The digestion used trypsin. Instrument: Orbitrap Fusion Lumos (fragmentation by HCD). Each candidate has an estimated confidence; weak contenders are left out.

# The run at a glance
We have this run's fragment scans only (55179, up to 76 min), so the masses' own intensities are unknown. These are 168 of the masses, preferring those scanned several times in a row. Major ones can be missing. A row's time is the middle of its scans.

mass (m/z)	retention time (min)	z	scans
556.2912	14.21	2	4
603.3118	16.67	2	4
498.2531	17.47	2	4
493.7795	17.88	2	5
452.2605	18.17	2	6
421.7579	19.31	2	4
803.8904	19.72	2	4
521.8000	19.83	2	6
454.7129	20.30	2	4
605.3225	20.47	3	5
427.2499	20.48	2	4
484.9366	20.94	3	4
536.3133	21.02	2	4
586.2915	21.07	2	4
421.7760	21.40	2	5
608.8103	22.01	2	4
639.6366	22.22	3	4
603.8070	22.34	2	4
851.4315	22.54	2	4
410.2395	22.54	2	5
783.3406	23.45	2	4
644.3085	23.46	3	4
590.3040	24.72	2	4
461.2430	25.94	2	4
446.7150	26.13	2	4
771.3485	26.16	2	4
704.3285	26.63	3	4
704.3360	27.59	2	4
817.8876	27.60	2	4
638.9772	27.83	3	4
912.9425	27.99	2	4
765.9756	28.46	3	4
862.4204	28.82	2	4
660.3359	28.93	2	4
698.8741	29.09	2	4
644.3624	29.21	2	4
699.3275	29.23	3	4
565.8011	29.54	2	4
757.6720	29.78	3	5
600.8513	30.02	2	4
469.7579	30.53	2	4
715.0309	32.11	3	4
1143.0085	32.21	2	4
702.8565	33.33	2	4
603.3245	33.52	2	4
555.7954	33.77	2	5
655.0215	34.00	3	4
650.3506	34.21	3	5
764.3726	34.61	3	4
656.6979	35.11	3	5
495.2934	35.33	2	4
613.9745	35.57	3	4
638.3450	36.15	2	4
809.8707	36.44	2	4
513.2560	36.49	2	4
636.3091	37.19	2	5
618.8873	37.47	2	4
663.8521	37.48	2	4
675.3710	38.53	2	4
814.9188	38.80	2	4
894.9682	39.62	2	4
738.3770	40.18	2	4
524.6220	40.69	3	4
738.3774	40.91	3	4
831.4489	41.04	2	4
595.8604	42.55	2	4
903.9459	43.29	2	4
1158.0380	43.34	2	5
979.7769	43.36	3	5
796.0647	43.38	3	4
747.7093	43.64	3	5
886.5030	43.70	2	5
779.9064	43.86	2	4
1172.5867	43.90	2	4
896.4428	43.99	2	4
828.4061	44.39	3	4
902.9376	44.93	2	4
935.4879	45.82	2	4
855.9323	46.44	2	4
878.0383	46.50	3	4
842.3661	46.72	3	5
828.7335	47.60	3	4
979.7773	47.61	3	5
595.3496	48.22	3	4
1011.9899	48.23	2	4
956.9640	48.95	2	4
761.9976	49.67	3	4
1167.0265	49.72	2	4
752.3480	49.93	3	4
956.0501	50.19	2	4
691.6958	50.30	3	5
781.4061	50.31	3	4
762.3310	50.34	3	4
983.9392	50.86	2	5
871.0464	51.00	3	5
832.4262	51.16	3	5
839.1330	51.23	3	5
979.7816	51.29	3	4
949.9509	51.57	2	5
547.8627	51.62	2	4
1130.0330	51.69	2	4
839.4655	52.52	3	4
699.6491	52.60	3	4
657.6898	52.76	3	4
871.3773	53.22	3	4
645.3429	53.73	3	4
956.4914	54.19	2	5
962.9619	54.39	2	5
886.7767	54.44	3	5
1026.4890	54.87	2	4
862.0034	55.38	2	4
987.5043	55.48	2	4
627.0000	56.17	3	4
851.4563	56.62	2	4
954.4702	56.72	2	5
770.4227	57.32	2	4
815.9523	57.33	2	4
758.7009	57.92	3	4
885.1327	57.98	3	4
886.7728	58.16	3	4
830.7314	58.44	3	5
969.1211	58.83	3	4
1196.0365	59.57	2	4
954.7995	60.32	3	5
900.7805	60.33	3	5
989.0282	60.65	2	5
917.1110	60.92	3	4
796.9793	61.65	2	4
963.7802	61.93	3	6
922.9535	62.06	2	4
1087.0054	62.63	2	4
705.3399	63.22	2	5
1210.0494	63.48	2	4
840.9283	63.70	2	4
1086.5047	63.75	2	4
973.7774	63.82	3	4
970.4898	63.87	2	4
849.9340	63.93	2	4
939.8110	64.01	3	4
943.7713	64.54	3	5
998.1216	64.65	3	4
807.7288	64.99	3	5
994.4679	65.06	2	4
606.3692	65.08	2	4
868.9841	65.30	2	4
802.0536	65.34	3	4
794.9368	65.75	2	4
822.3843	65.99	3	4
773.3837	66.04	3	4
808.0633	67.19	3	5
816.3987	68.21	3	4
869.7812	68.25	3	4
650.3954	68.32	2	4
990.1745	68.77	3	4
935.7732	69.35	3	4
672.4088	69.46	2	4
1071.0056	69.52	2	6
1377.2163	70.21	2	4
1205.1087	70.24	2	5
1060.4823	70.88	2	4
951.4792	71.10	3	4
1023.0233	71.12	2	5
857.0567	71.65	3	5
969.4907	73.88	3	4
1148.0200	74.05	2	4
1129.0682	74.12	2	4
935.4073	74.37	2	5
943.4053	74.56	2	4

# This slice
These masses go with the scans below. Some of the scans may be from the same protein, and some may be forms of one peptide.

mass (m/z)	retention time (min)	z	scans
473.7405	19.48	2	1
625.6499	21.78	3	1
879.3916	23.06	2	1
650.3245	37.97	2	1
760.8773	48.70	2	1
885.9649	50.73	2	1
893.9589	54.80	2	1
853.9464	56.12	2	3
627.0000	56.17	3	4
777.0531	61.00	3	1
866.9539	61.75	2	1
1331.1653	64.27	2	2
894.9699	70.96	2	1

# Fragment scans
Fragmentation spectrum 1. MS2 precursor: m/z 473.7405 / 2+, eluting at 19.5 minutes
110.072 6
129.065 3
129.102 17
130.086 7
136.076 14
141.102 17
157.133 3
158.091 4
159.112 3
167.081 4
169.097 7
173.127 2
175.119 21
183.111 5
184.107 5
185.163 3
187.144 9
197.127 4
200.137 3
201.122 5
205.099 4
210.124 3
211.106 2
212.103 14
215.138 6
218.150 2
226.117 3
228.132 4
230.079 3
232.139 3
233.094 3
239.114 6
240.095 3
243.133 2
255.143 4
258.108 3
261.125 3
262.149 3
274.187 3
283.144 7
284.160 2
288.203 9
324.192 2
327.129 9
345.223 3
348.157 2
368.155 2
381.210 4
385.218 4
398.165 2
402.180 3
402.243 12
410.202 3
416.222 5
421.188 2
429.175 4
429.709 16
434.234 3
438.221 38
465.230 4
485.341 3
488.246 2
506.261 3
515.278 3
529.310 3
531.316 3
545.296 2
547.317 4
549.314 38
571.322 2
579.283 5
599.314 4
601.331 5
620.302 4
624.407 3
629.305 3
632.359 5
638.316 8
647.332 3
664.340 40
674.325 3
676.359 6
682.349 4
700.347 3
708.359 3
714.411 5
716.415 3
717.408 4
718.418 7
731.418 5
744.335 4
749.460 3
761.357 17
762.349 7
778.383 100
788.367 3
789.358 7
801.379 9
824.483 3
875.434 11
Matches: {"APNDFNLR": 0.99}
Fragment assignments:
175.119 → y1 +R
288.203 → y2 +L
402.243 → y3 +N
549.314 → y4 +F
664.340 → y5 +D
778.383 → y6 +N
875.434 → y7 +P
438.221 → y7^2
169.097 → b2 +AP
398.165 → b4 +ND
158.091 → y1-NH3
385.218 → y3-NH3
761.357 → y6-NH3
429.709 → y7-NH3^2
141.102 → a2
255.143 → a3
465.230 → precursor-NH3^2
184.107 → int(PN-CO)
200.137 → int(NL-CO)
212.103 → int(PN)
228.132 → int(NL)
230.079 → int(ND)
327.129 → int(PND)

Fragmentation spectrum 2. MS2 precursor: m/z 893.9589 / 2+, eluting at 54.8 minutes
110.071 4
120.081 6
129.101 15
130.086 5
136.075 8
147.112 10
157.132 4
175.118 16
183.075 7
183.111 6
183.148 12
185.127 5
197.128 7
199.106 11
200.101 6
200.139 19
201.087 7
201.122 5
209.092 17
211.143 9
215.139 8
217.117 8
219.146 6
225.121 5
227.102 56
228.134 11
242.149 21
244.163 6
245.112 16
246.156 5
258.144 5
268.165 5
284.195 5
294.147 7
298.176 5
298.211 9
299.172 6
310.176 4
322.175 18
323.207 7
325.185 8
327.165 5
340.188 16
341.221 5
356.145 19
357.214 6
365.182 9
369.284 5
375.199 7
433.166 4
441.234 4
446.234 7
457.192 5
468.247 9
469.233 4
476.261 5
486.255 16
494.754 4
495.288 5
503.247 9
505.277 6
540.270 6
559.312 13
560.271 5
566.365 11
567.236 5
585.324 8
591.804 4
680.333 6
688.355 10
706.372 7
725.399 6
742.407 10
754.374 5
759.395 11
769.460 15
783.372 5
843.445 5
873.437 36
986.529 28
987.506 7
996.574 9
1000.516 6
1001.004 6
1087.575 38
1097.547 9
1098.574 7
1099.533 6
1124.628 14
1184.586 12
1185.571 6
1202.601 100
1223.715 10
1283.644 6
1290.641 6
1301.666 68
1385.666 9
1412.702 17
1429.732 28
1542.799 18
Matches: {"(+42.01)-TTLQVDTLNAELAAER": 0.60}
Fragment assignments:
175.118 → y1 +R
375.199 → y3 +AE
446.234 → y4 +A
559.312 → y5 +L
688.355 → y6 +E
759.395 → y7 +A
873.437 → y8 +N
986.529 → y9 +L
1087.575 → y10 +T
1202.601 → y11 +D
1301.666 → y12 +V
1429.732 → y13 +Q
1542.799 → y14 +L
245.112 → b2 +(+42.01)-TT
486.255 → b4 +LQ
585.324 → b5 +V
1412.702 → b13
1184.586 → y11-H2O
1185.571 → y11-NH3
1283.644 → y12-H2O
706.372 → y13-H2O^2
227.102 → b2-H2O
340.188 → b3-H2O
468.247 → b4-H2O
469.233 → b4-NH3
217.117 → a2
157.132 → int(LA-CO)
183.075 → int(AE-H2O)
185.127 → int(LA)
197.128 → int(TL-H2O)
200.139 → int(QV-CO)
201.087 → int(AE)
215.139 → int(TL)
228.134 → int(QV)
242.149 → int(LQ)
299.172 → int(LNA)

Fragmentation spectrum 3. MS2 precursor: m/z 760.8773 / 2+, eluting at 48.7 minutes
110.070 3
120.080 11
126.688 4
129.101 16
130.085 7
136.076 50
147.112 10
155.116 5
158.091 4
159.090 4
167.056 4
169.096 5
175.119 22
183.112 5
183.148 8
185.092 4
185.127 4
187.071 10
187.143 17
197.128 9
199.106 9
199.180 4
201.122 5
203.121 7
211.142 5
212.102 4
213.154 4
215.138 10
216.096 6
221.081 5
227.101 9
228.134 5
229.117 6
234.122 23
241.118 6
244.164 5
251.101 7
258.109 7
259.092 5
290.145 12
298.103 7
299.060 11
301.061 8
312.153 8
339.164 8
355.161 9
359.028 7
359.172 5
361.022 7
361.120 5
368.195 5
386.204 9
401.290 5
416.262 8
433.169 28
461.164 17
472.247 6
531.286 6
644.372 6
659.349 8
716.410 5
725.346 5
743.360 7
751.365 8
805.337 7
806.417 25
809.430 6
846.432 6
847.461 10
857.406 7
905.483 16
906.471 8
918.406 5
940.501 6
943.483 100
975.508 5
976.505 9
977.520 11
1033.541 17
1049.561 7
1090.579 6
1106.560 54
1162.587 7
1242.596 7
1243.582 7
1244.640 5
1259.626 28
Matches: {"NFPEQVFQDLQR": 0.99}
Fragment assignments:
175.119 → y1 +R
416.262 → y3 +LQ
531.286 → y4 +D
659.349 → y5 +Q
806.417 → y6 +F
905.483 → y7 +V
1033.541 → y8 +Q
1162.587 → y9 +E
1259.626 → y10 +P
359.172 → b3 +NFP
158.091 → y1-NH3
234.122 → a2
355.161 → int(PEQ)
120.080 → F immonium

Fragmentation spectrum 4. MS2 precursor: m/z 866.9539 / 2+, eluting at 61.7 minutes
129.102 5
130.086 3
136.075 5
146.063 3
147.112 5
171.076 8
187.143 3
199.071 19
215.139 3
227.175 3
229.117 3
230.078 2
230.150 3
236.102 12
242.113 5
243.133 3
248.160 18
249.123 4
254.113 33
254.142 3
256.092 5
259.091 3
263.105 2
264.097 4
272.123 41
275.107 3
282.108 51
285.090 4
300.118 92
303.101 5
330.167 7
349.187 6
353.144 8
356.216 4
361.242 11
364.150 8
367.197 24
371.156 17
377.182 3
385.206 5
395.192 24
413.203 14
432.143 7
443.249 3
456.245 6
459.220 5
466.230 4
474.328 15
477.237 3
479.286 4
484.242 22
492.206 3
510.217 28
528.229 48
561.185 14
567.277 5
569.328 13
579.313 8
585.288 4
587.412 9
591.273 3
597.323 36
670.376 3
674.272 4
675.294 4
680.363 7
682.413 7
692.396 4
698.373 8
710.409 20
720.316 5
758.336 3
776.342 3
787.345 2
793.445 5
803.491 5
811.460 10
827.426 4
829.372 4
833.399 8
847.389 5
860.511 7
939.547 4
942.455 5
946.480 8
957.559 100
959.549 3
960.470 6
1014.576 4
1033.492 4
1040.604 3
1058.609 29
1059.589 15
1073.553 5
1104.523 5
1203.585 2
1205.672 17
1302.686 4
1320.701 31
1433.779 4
Matches: {"(+26.02)-DGTIDFTPGSELLITK": 0.85}
Fragment assignments:
147.112 → y1 +K
248.160 → y2 +T
361.242 → y3 +I
474.328 → y4 +L
587.412 → y5 +L
803.491 → y7 +SE
860.511 → y8 +G
957.559 → y9 +P
479.286 → y9^2
1058.609 → y10 +T
1205.672 → y11 +F
1320.701 → y12 +D
1433.779 → y13 +I
199.071 → b2 +(+26.02)-DG
300.118 → b3 +T
413.203 → b4 +I
528.229 → b5 +D
675.294 → b6 +F
776.342 → b7 +T
129.102 → y1-H2O
130.086 → y1-NH3
230.150 → y2-H2O
939.547 → y9-H2O
1040.604 → y10-H2O
1302.686 → y12-H2O
282.108 → b3-H2O
395.192 → b4-H2O
510.217 → b5-H2O
758.336 → b7-H2O
171.076 → a2
272.123 → a3
385.206 → a4
187.143 → int(TI-CO)
215.139 → int(TI)
227.175 → int(LL)
229.117 → int(ID)
242.113 → int(PGS)
243.133 → int(EL)
249.123 → int(FT)
263.105 → int(DF)
330.167 → int(TID)
356.216 → int(ELL)
364.150 → int(DFT)
371.156 → int(PGSE)
443.249 → int(SELL)
484.242 → int(PGSEL)
597.323 → int(PGSELL)

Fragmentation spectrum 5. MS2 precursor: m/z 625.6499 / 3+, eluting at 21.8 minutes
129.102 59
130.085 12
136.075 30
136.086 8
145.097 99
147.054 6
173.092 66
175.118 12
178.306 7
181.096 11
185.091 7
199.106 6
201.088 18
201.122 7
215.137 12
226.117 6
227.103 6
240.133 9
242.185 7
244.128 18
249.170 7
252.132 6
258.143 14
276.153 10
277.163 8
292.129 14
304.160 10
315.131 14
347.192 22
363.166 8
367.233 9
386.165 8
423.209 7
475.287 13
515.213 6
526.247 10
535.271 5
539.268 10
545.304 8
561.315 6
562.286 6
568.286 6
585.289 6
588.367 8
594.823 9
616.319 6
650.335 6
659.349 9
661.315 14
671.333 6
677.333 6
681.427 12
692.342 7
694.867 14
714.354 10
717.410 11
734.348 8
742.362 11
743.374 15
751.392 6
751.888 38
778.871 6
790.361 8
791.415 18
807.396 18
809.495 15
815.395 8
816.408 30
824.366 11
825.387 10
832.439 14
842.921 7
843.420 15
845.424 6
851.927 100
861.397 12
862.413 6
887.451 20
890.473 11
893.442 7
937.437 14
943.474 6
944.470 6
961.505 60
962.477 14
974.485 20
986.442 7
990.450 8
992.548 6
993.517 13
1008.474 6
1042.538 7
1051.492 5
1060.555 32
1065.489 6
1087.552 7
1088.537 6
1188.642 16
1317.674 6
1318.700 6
Matches: {"TAAENAEKVEDELKAEK": 0.99}
Fragment assignments:
276.153 → y2 +EK
347.192 → y3 +A
475.287 → y4 +K
588.367 → y5 +L
717.410 → y6 +E
832.439 → y7 +D
1060.555 → y9 +VE
1188.642 → y10 +K
594.823 → y10^2
1317.674 → y11 +E
659.349 → y11^2
694.867 → y12^2 +A
751.888 → y13^2 +N
816.408 → y14^2 +E
851.927 → y15^2 +A
568.286 → y15^3
887.451 → y16^2 +A
173.092 → b2 +TA
244.128 → b3 +A
815.395 → b8
129.102 → y1-H2O
130.085 → y1-NH3
258.143 → y2-H2O
943.474 → y8-H2O
944.470 → y8-NH3
1042.538 → y9-H2O
650.335 → y11-H2O^2
743.374 → y13-NH3^2
807.396 → y14-H2O^2
842.921 → y15-H2O^2
843.420 → y15-NH3^2
226.117 → b3-H2O
145.097 → a2
201.088 → int(AE)
242.185 → int(LK)
315.131 → int(AEN)
386.165 → int(AAEN)

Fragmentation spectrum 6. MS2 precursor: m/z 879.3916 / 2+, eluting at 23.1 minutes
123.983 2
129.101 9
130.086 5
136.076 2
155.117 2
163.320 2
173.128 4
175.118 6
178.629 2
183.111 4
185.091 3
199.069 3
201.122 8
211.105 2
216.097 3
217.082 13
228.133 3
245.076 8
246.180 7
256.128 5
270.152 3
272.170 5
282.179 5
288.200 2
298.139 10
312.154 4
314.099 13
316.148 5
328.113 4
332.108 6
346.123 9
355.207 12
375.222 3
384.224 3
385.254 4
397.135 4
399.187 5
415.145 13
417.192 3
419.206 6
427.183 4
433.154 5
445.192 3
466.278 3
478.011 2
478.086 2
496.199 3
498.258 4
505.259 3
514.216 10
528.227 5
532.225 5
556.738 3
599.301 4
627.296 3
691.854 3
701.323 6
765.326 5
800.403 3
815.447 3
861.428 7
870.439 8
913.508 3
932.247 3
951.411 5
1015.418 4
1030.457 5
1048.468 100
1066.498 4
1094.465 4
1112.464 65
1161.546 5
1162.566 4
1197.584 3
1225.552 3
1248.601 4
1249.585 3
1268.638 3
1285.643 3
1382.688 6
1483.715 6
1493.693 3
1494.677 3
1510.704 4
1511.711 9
Matches: {"VTDESIPSYSGSDM(+15.99)PR picked at isotope +1": 0.99}
Fragment assignments:
175.118 → y1 +R
272.170 → y2 +P
419.206 → y3 +M(+15.99)
765.326 → y7
1015.418 → y9 +SY
1112.464 → y10 +P
556.738 → y10^2
1225.552 → y11 +I
201.122 → b2 +VT
316.148 → b3 +D
445.192 → b4 +E
532.225 → b5 +S
355.207 → y3-CH4SO
701.323 → y7-CH4SO
951.411 → y9-CH4SO
1048.468 → y10-CH4SO
1094.465 → y10-H2O
1161.546 → y11-CH4SO
183.111 → b2-H2O
298.139 → b3-H2O
427.183 → b4-H2O
514.216 → b5-H2O
627.296 → b6-H2O
173.128 → a2
314.099 → int(DES-H2O)
328.113 → int(TDE-H2O)
332.108 → int(DES)
346.123 → int(TDE)
433.154 → int(TDES)
136.076 → Y immonium

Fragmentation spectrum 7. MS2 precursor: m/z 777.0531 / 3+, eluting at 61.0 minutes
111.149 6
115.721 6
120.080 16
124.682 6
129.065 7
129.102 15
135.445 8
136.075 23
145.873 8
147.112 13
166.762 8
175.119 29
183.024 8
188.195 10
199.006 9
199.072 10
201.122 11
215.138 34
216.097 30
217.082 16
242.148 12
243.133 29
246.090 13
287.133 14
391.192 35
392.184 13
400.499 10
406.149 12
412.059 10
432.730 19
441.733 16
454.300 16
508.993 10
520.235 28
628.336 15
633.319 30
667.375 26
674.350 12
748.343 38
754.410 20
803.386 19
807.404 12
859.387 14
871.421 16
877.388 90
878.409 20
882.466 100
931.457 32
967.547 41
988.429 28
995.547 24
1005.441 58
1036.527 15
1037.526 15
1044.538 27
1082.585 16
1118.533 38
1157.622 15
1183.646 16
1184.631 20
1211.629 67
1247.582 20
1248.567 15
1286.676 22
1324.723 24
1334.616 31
Matches: {"(+26.02)-IRELESQISELQEDLESER": 0.70}
Fragment assignments:
175.119 → y1 +R
391.192 → y3 +SE
520.235 → y4 +E
633.319 → y5 +L
748.343 → y6 +D
877.388 → y7 +E
1005.441 → y8 +Q
1118.533 → y9 +L
1247.582 → y10 +E
1334.616 → y11 +S
667.375 → b5
754.410 → b6 +S
882.466 → b7 +Q
441.733 → b7^2
995.547 → b8 +I
1082.585 → b9 +S
1211.629 → b10 +E
1324.723 → b11 +L
287.133 → y2-NH3
859.387 → y7-H2O
988.429 → y8-NH3
432.730 → b7-H2O^2
199.072 → int(ES-H2O)
201.122 → int(IS)
215.138 → int(EL-CO)
216.097 → int(SQ)
217.082 → int(ES)
242.148 → int(QI)
243.133 → int(EL)

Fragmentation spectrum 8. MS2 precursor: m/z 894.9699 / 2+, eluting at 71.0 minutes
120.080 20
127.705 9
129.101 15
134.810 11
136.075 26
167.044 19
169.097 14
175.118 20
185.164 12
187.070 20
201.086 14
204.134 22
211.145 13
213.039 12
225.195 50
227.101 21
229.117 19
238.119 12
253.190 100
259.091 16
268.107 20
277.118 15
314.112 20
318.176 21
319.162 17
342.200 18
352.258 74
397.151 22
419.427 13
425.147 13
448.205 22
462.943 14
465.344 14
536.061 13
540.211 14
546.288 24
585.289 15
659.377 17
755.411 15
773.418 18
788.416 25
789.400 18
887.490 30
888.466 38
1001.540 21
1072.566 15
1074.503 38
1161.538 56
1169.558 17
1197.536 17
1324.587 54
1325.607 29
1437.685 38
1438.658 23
Matches: {"(+26.02)-LLVLYSGEDDELLQR": 0.80}
Fragment assignments:
175.118 → y1 +R
773.418 → y6
1074.503 → y9 +GED
1161.538 → y10 +S
1324.587 → y11 +Y
1437.685 → y12 +L
253.190 → b2 +(+26.02)-LL
352.258 → b3 +V
465.344 → b4 +L
755.411 → y6-H2O
225.195 → a2
136.075 → Y immonium

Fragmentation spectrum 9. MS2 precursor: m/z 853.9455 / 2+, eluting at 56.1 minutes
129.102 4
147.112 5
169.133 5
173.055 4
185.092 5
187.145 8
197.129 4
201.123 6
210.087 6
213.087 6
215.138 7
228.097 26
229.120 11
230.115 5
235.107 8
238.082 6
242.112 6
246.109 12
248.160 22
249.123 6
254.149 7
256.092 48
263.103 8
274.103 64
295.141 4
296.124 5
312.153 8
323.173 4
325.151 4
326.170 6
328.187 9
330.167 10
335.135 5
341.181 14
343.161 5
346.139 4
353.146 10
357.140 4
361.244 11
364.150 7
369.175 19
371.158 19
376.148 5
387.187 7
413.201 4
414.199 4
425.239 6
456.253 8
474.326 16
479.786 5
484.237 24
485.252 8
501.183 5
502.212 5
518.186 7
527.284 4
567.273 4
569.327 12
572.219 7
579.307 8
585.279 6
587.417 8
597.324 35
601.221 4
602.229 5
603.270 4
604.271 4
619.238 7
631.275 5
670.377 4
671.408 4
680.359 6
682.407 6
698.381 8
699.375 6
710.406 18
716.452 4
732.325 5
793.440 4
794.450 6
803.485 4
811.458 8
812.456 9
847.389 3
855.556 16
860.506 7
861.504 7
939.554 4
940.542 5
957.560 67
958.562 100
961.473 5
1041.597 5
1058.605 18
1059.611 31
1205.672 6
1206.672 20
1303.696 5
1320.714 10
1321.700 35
Compared with scan 4, the neutral mass is about 26.02 Da lighter. Recurring here: that scan's y4, y5, y7, y8, y9, y10, y11 and y12. Shifted by that mass: that scan's b2 to 173.055, b3 to 274.103, b4 to 387.187, b5 to 502.212.
Matches: {"DGTIDFTPGSELLITK": 0.99}
Fragment assignments:
147.112 → y1 +K
248.160 → y2 +T
361.244 → y3 +I
474.326 → y4 +L
587.417 → y5 +L
716.452 → y6 +E
803.485 → y7 +S
860.506 → y8 +G
957.560 → y9 +P
1058.605 → y10 +T
1205.672 → y11 +F
1320.714 → y12 +D
173.055 → b2 +DG
274.103 → b3 +T
387.187 → b4 +I
502.212 → b5 +D
847.389 → b8 +FTP
129.102 → y1-H2O
939.554 → y9-H2O
940.542 → y9-NH3
256.092 → b3-H2O
369.175 → b4-H2O
631.275 → b6-H2O
732.325 → b7-H2O
246.109 → a3
242.112 → int(PGS)
312.153 → int(TID-H2O)
330.167 → int(TID)
343.161 → int(TPGS)
346.139 → int(DFT-H2O)
364.150 → int(DFT)
371.158 → int(PGSE)
484.237 → int(PGSEL)
597.324 → int(PGSELL)
861.504 → y8+i

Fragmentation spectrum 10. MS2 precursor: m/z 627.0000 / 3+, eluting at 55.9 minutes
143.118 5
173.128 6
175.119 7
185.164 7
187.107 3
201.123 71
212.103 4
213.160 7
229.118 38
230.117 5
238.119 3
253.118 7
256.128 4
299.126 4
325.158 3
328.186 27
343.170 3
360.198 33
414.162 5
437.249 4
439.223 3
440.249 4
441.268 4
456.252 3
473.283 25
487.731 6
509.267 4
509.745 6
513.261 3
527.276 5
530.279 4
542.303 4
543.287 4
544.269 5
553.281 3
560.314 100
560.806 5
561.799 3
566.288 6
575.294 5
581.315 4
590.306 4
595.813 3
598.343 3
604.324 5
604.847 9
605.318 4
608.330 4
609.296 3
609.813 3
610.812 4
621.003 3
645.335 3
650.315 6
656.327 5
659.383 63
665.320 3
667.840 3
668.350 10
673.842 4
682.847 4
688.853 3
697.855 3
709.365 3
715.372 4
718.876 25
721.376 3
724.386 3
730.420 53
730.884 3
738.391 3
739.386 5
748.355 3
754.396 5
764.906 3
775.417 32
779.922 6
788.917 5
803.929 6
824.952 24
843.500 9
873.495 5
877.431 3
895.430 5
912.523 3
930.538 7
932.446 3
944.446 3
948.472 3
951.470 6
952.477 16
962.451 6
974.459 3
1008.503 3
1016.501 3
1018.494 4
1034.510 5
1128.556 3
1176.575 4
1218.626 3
Matches: unknown

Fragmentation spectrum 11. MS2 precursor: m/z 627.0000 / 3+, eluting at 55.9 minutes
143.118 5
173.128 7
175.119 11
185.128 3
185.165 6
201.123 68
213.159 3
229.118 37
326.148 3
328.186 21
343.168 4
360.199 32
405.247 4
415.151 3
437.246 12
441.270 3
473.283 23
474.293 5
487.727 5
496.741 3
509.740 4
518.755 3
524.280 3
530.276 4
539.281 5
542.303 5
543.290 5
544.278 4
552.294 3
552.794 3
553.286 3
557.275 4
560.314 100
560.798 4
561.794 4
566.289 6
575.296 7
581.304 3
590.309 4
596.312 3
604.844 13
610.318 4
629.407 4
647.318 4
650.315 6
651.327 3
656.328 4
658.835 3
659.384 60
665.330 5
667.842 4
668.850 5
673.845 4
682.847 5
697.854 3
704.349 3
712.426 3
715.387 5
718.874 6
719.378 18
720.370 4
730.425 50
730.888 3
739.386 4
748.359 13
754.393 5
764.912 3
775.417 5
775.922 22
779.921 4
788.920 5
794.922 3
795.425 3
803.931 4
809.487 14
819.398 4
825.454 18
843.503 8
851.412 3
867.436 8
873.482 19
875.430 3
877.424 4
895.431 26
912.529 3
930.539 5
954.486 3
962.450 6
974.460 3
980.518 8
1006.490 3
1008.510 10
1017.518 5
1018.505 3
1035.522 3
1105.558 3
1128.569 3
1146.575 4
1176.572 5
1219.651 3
Matches: none found

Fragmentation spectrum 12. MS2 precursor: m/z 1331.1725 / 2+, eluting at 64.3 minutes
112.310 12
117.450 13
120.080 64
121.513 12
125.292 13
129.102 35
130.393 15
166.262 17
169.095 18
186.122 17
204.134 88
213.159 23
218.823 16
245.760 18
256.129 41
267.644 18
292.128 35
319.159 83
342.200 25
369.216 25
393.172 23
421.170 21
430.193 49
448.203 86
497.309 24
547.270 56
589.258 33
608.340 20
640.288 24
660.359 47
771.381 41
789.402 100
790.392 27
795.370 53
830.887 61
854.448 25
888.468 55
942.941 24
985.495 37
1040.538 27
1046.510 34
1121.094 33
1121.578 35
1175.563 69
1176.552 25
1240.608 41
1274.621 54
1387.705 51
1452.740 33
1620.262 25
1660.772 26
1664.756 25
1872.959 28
Matches: {"SGFEPASLKEEVGEEAIVELVEN(+0.98)GK": 0.90}
Fragment assignments:
204.134 → y2 +GK
319.159 → y3 +N(+0.98)
448.203 → y4 +E
547.270 → y5 +V
660.359 → y6 +L
789.402 → y7 +E
888.468 → y8 +V
1387.705 → y13
1121.094 → y21^2
292.128 → b3 +SGF
421.170 → b4 +E
589.258 → b6 +PA
1046.510 → b10
1175.563 → b11 +E
1274.621 → b12 +V
795.370 → b15^2 +GEE
1660.772 → b16 +A
830.887 → b16^2
1872.959 → b18 +IV
129.102 → y1-H2O
186.122 → y2-H2O
430.193 → y4-H2O
771.381 → b8-H2O
169.095 → int(PA)
213.159 → int(IV)
256.129 → int(PAS)
342.200 → int(IVE)
369.216 → int(PASL)
497.309 → int(PASLK)
120.080 → F immonium

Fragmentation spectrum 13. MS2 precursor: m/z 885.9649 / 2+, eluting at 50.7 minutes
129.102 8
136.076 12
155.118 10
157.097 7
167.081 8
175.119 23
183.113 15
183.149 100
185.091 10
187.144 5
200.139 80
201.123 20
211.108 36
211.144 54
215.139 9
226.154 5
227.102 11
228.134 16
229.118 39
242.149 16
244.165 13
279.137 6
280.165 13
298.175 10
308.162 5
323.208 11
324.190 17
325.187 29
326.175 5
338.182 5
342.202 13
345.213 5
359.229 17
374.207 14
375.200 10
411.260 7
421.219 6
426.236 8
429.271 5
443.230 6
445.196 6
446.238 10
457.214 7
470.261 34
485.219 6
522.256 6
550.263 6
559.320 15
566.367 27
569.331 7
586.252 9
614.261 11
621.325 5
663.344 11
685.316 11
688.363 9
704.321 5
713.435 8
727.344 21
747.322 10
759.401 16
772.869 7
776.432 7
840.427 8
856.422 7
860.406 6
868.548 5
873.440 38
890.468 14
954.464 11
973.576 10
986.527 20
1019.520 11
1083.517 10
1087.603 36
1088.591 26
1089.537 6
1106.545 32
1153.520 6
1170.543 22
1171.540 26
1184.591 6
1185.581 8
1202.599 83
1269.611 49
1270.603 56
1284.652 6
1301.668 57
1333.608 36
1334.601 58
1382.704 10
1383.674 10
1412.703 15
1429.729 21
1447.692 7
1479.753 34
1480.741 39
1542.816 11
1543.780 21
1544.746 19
Matches: {"(+26.02)-TTLQVDTLNAELAAER": 0.85}
Fragment assignments:
175.119 → y1 +R
375.200 → y3 +AE
446.238 → y4 +A
559.320 → y5 +L
688.363 → y6 +E
759.401 → y7 +A
873.440 → y8 +N
986.527 → y9 +L
1202.599 → y11 +DT
1301.668 → y12 +V
1429.729 → y13 +Q
1542.816 → y14 +L
229.118 → b2 +(+26.02)-TT
342.202 → b3 +L
470.261 → b4 +Q
569.331 → b5 +V
856.422 → y8-NH3
1184.591 → y11-H2O
1185.581 → y11-NH3
1284.652 → y12-NH3
1412.703 → y13-NH3
211.108 → b2-H2O
324.190 → b3-H2O
201.123 → a2

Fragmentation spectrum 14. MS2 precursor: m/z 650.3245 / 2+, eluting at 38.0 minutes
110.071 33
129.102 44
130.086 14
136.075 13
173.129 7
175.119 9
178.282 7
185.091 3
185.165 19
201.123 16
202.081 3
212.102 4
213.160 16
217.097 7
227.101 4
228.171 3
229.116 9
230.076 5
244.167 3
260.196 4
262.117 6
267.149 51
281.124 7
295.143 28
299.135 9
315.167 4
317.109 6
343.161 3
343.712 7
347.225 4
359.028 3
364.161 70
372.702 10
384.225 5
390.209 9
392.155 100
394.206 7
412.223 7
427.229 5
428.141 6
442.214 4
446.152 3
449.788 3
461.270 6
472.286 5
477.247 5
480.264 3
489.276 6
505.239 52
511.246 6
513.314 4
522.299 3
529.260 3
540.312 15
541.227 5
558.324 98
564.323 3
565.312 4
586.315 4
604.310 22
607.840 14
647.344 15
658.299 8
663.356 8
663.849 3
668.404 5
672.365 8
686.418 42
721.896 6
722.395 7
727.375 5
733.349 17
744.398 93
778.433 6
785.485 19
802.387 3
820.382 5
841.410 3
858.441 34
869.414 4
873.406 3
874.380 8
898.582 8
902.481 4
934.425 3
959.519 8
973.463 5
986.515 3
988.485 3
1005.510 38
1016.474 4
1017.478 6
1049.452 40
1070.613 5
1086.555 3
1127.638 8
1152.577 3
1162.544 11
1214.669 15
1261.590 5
Matches: {"FFFNPSAVSQR": 0.99}
Fragment assignments:
175.119 → y1 +R
390.209 → y3 +SQ
489.276 → y4 +V
647.344 → y6 +SA
744.398 → y7 +P
372.702 → y7^2
858.441 → y8 +N
1005.510 → y9 +F
1152.577 → y10 +F
295.143 → b2 +FF
442.214 → b3 +F
315.167 → y6-H2O^2
727.375 → y7-NH3
841.410 → y8-NH3
988.485 → y9-NH3
267.149 → a2
281.124 → int(NPS-H2O)
299.135 → int(NPS)

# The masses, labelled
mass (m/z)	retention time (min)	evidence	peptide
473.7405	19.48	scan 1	APNDFNLR
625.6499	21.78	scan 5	TAAENAEKVEDELKAEK
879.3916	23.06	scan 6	VTDESIPSYSGSDM(+15.99)PR picked at isotope +1
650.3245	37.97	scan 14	FFFNPSAVSQR
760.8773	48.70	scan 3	NFPEQVFQDLQR
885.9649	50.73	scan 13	(+26.02)-TTLQVDTLNAELAAER
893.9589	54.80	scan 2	(+42.01)-TTLQVDTLNAELAAER (uncertain)
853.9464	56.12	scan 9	DGTIDFTPGSELLITK
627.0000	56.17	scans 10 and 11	not assigned
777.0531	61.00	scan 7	(+26.02)-IRELESQISELQEDLESER (uncertain)
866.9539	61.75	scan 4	(+26.02)-DGTIDFTPGSELLITK
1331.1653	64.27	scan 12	SGFEPASLKEEVGEEAIVELVEN(+0.98)GK
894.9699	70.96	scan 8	(+26.02)-LLVLYSGEDDELLQR (uncertain)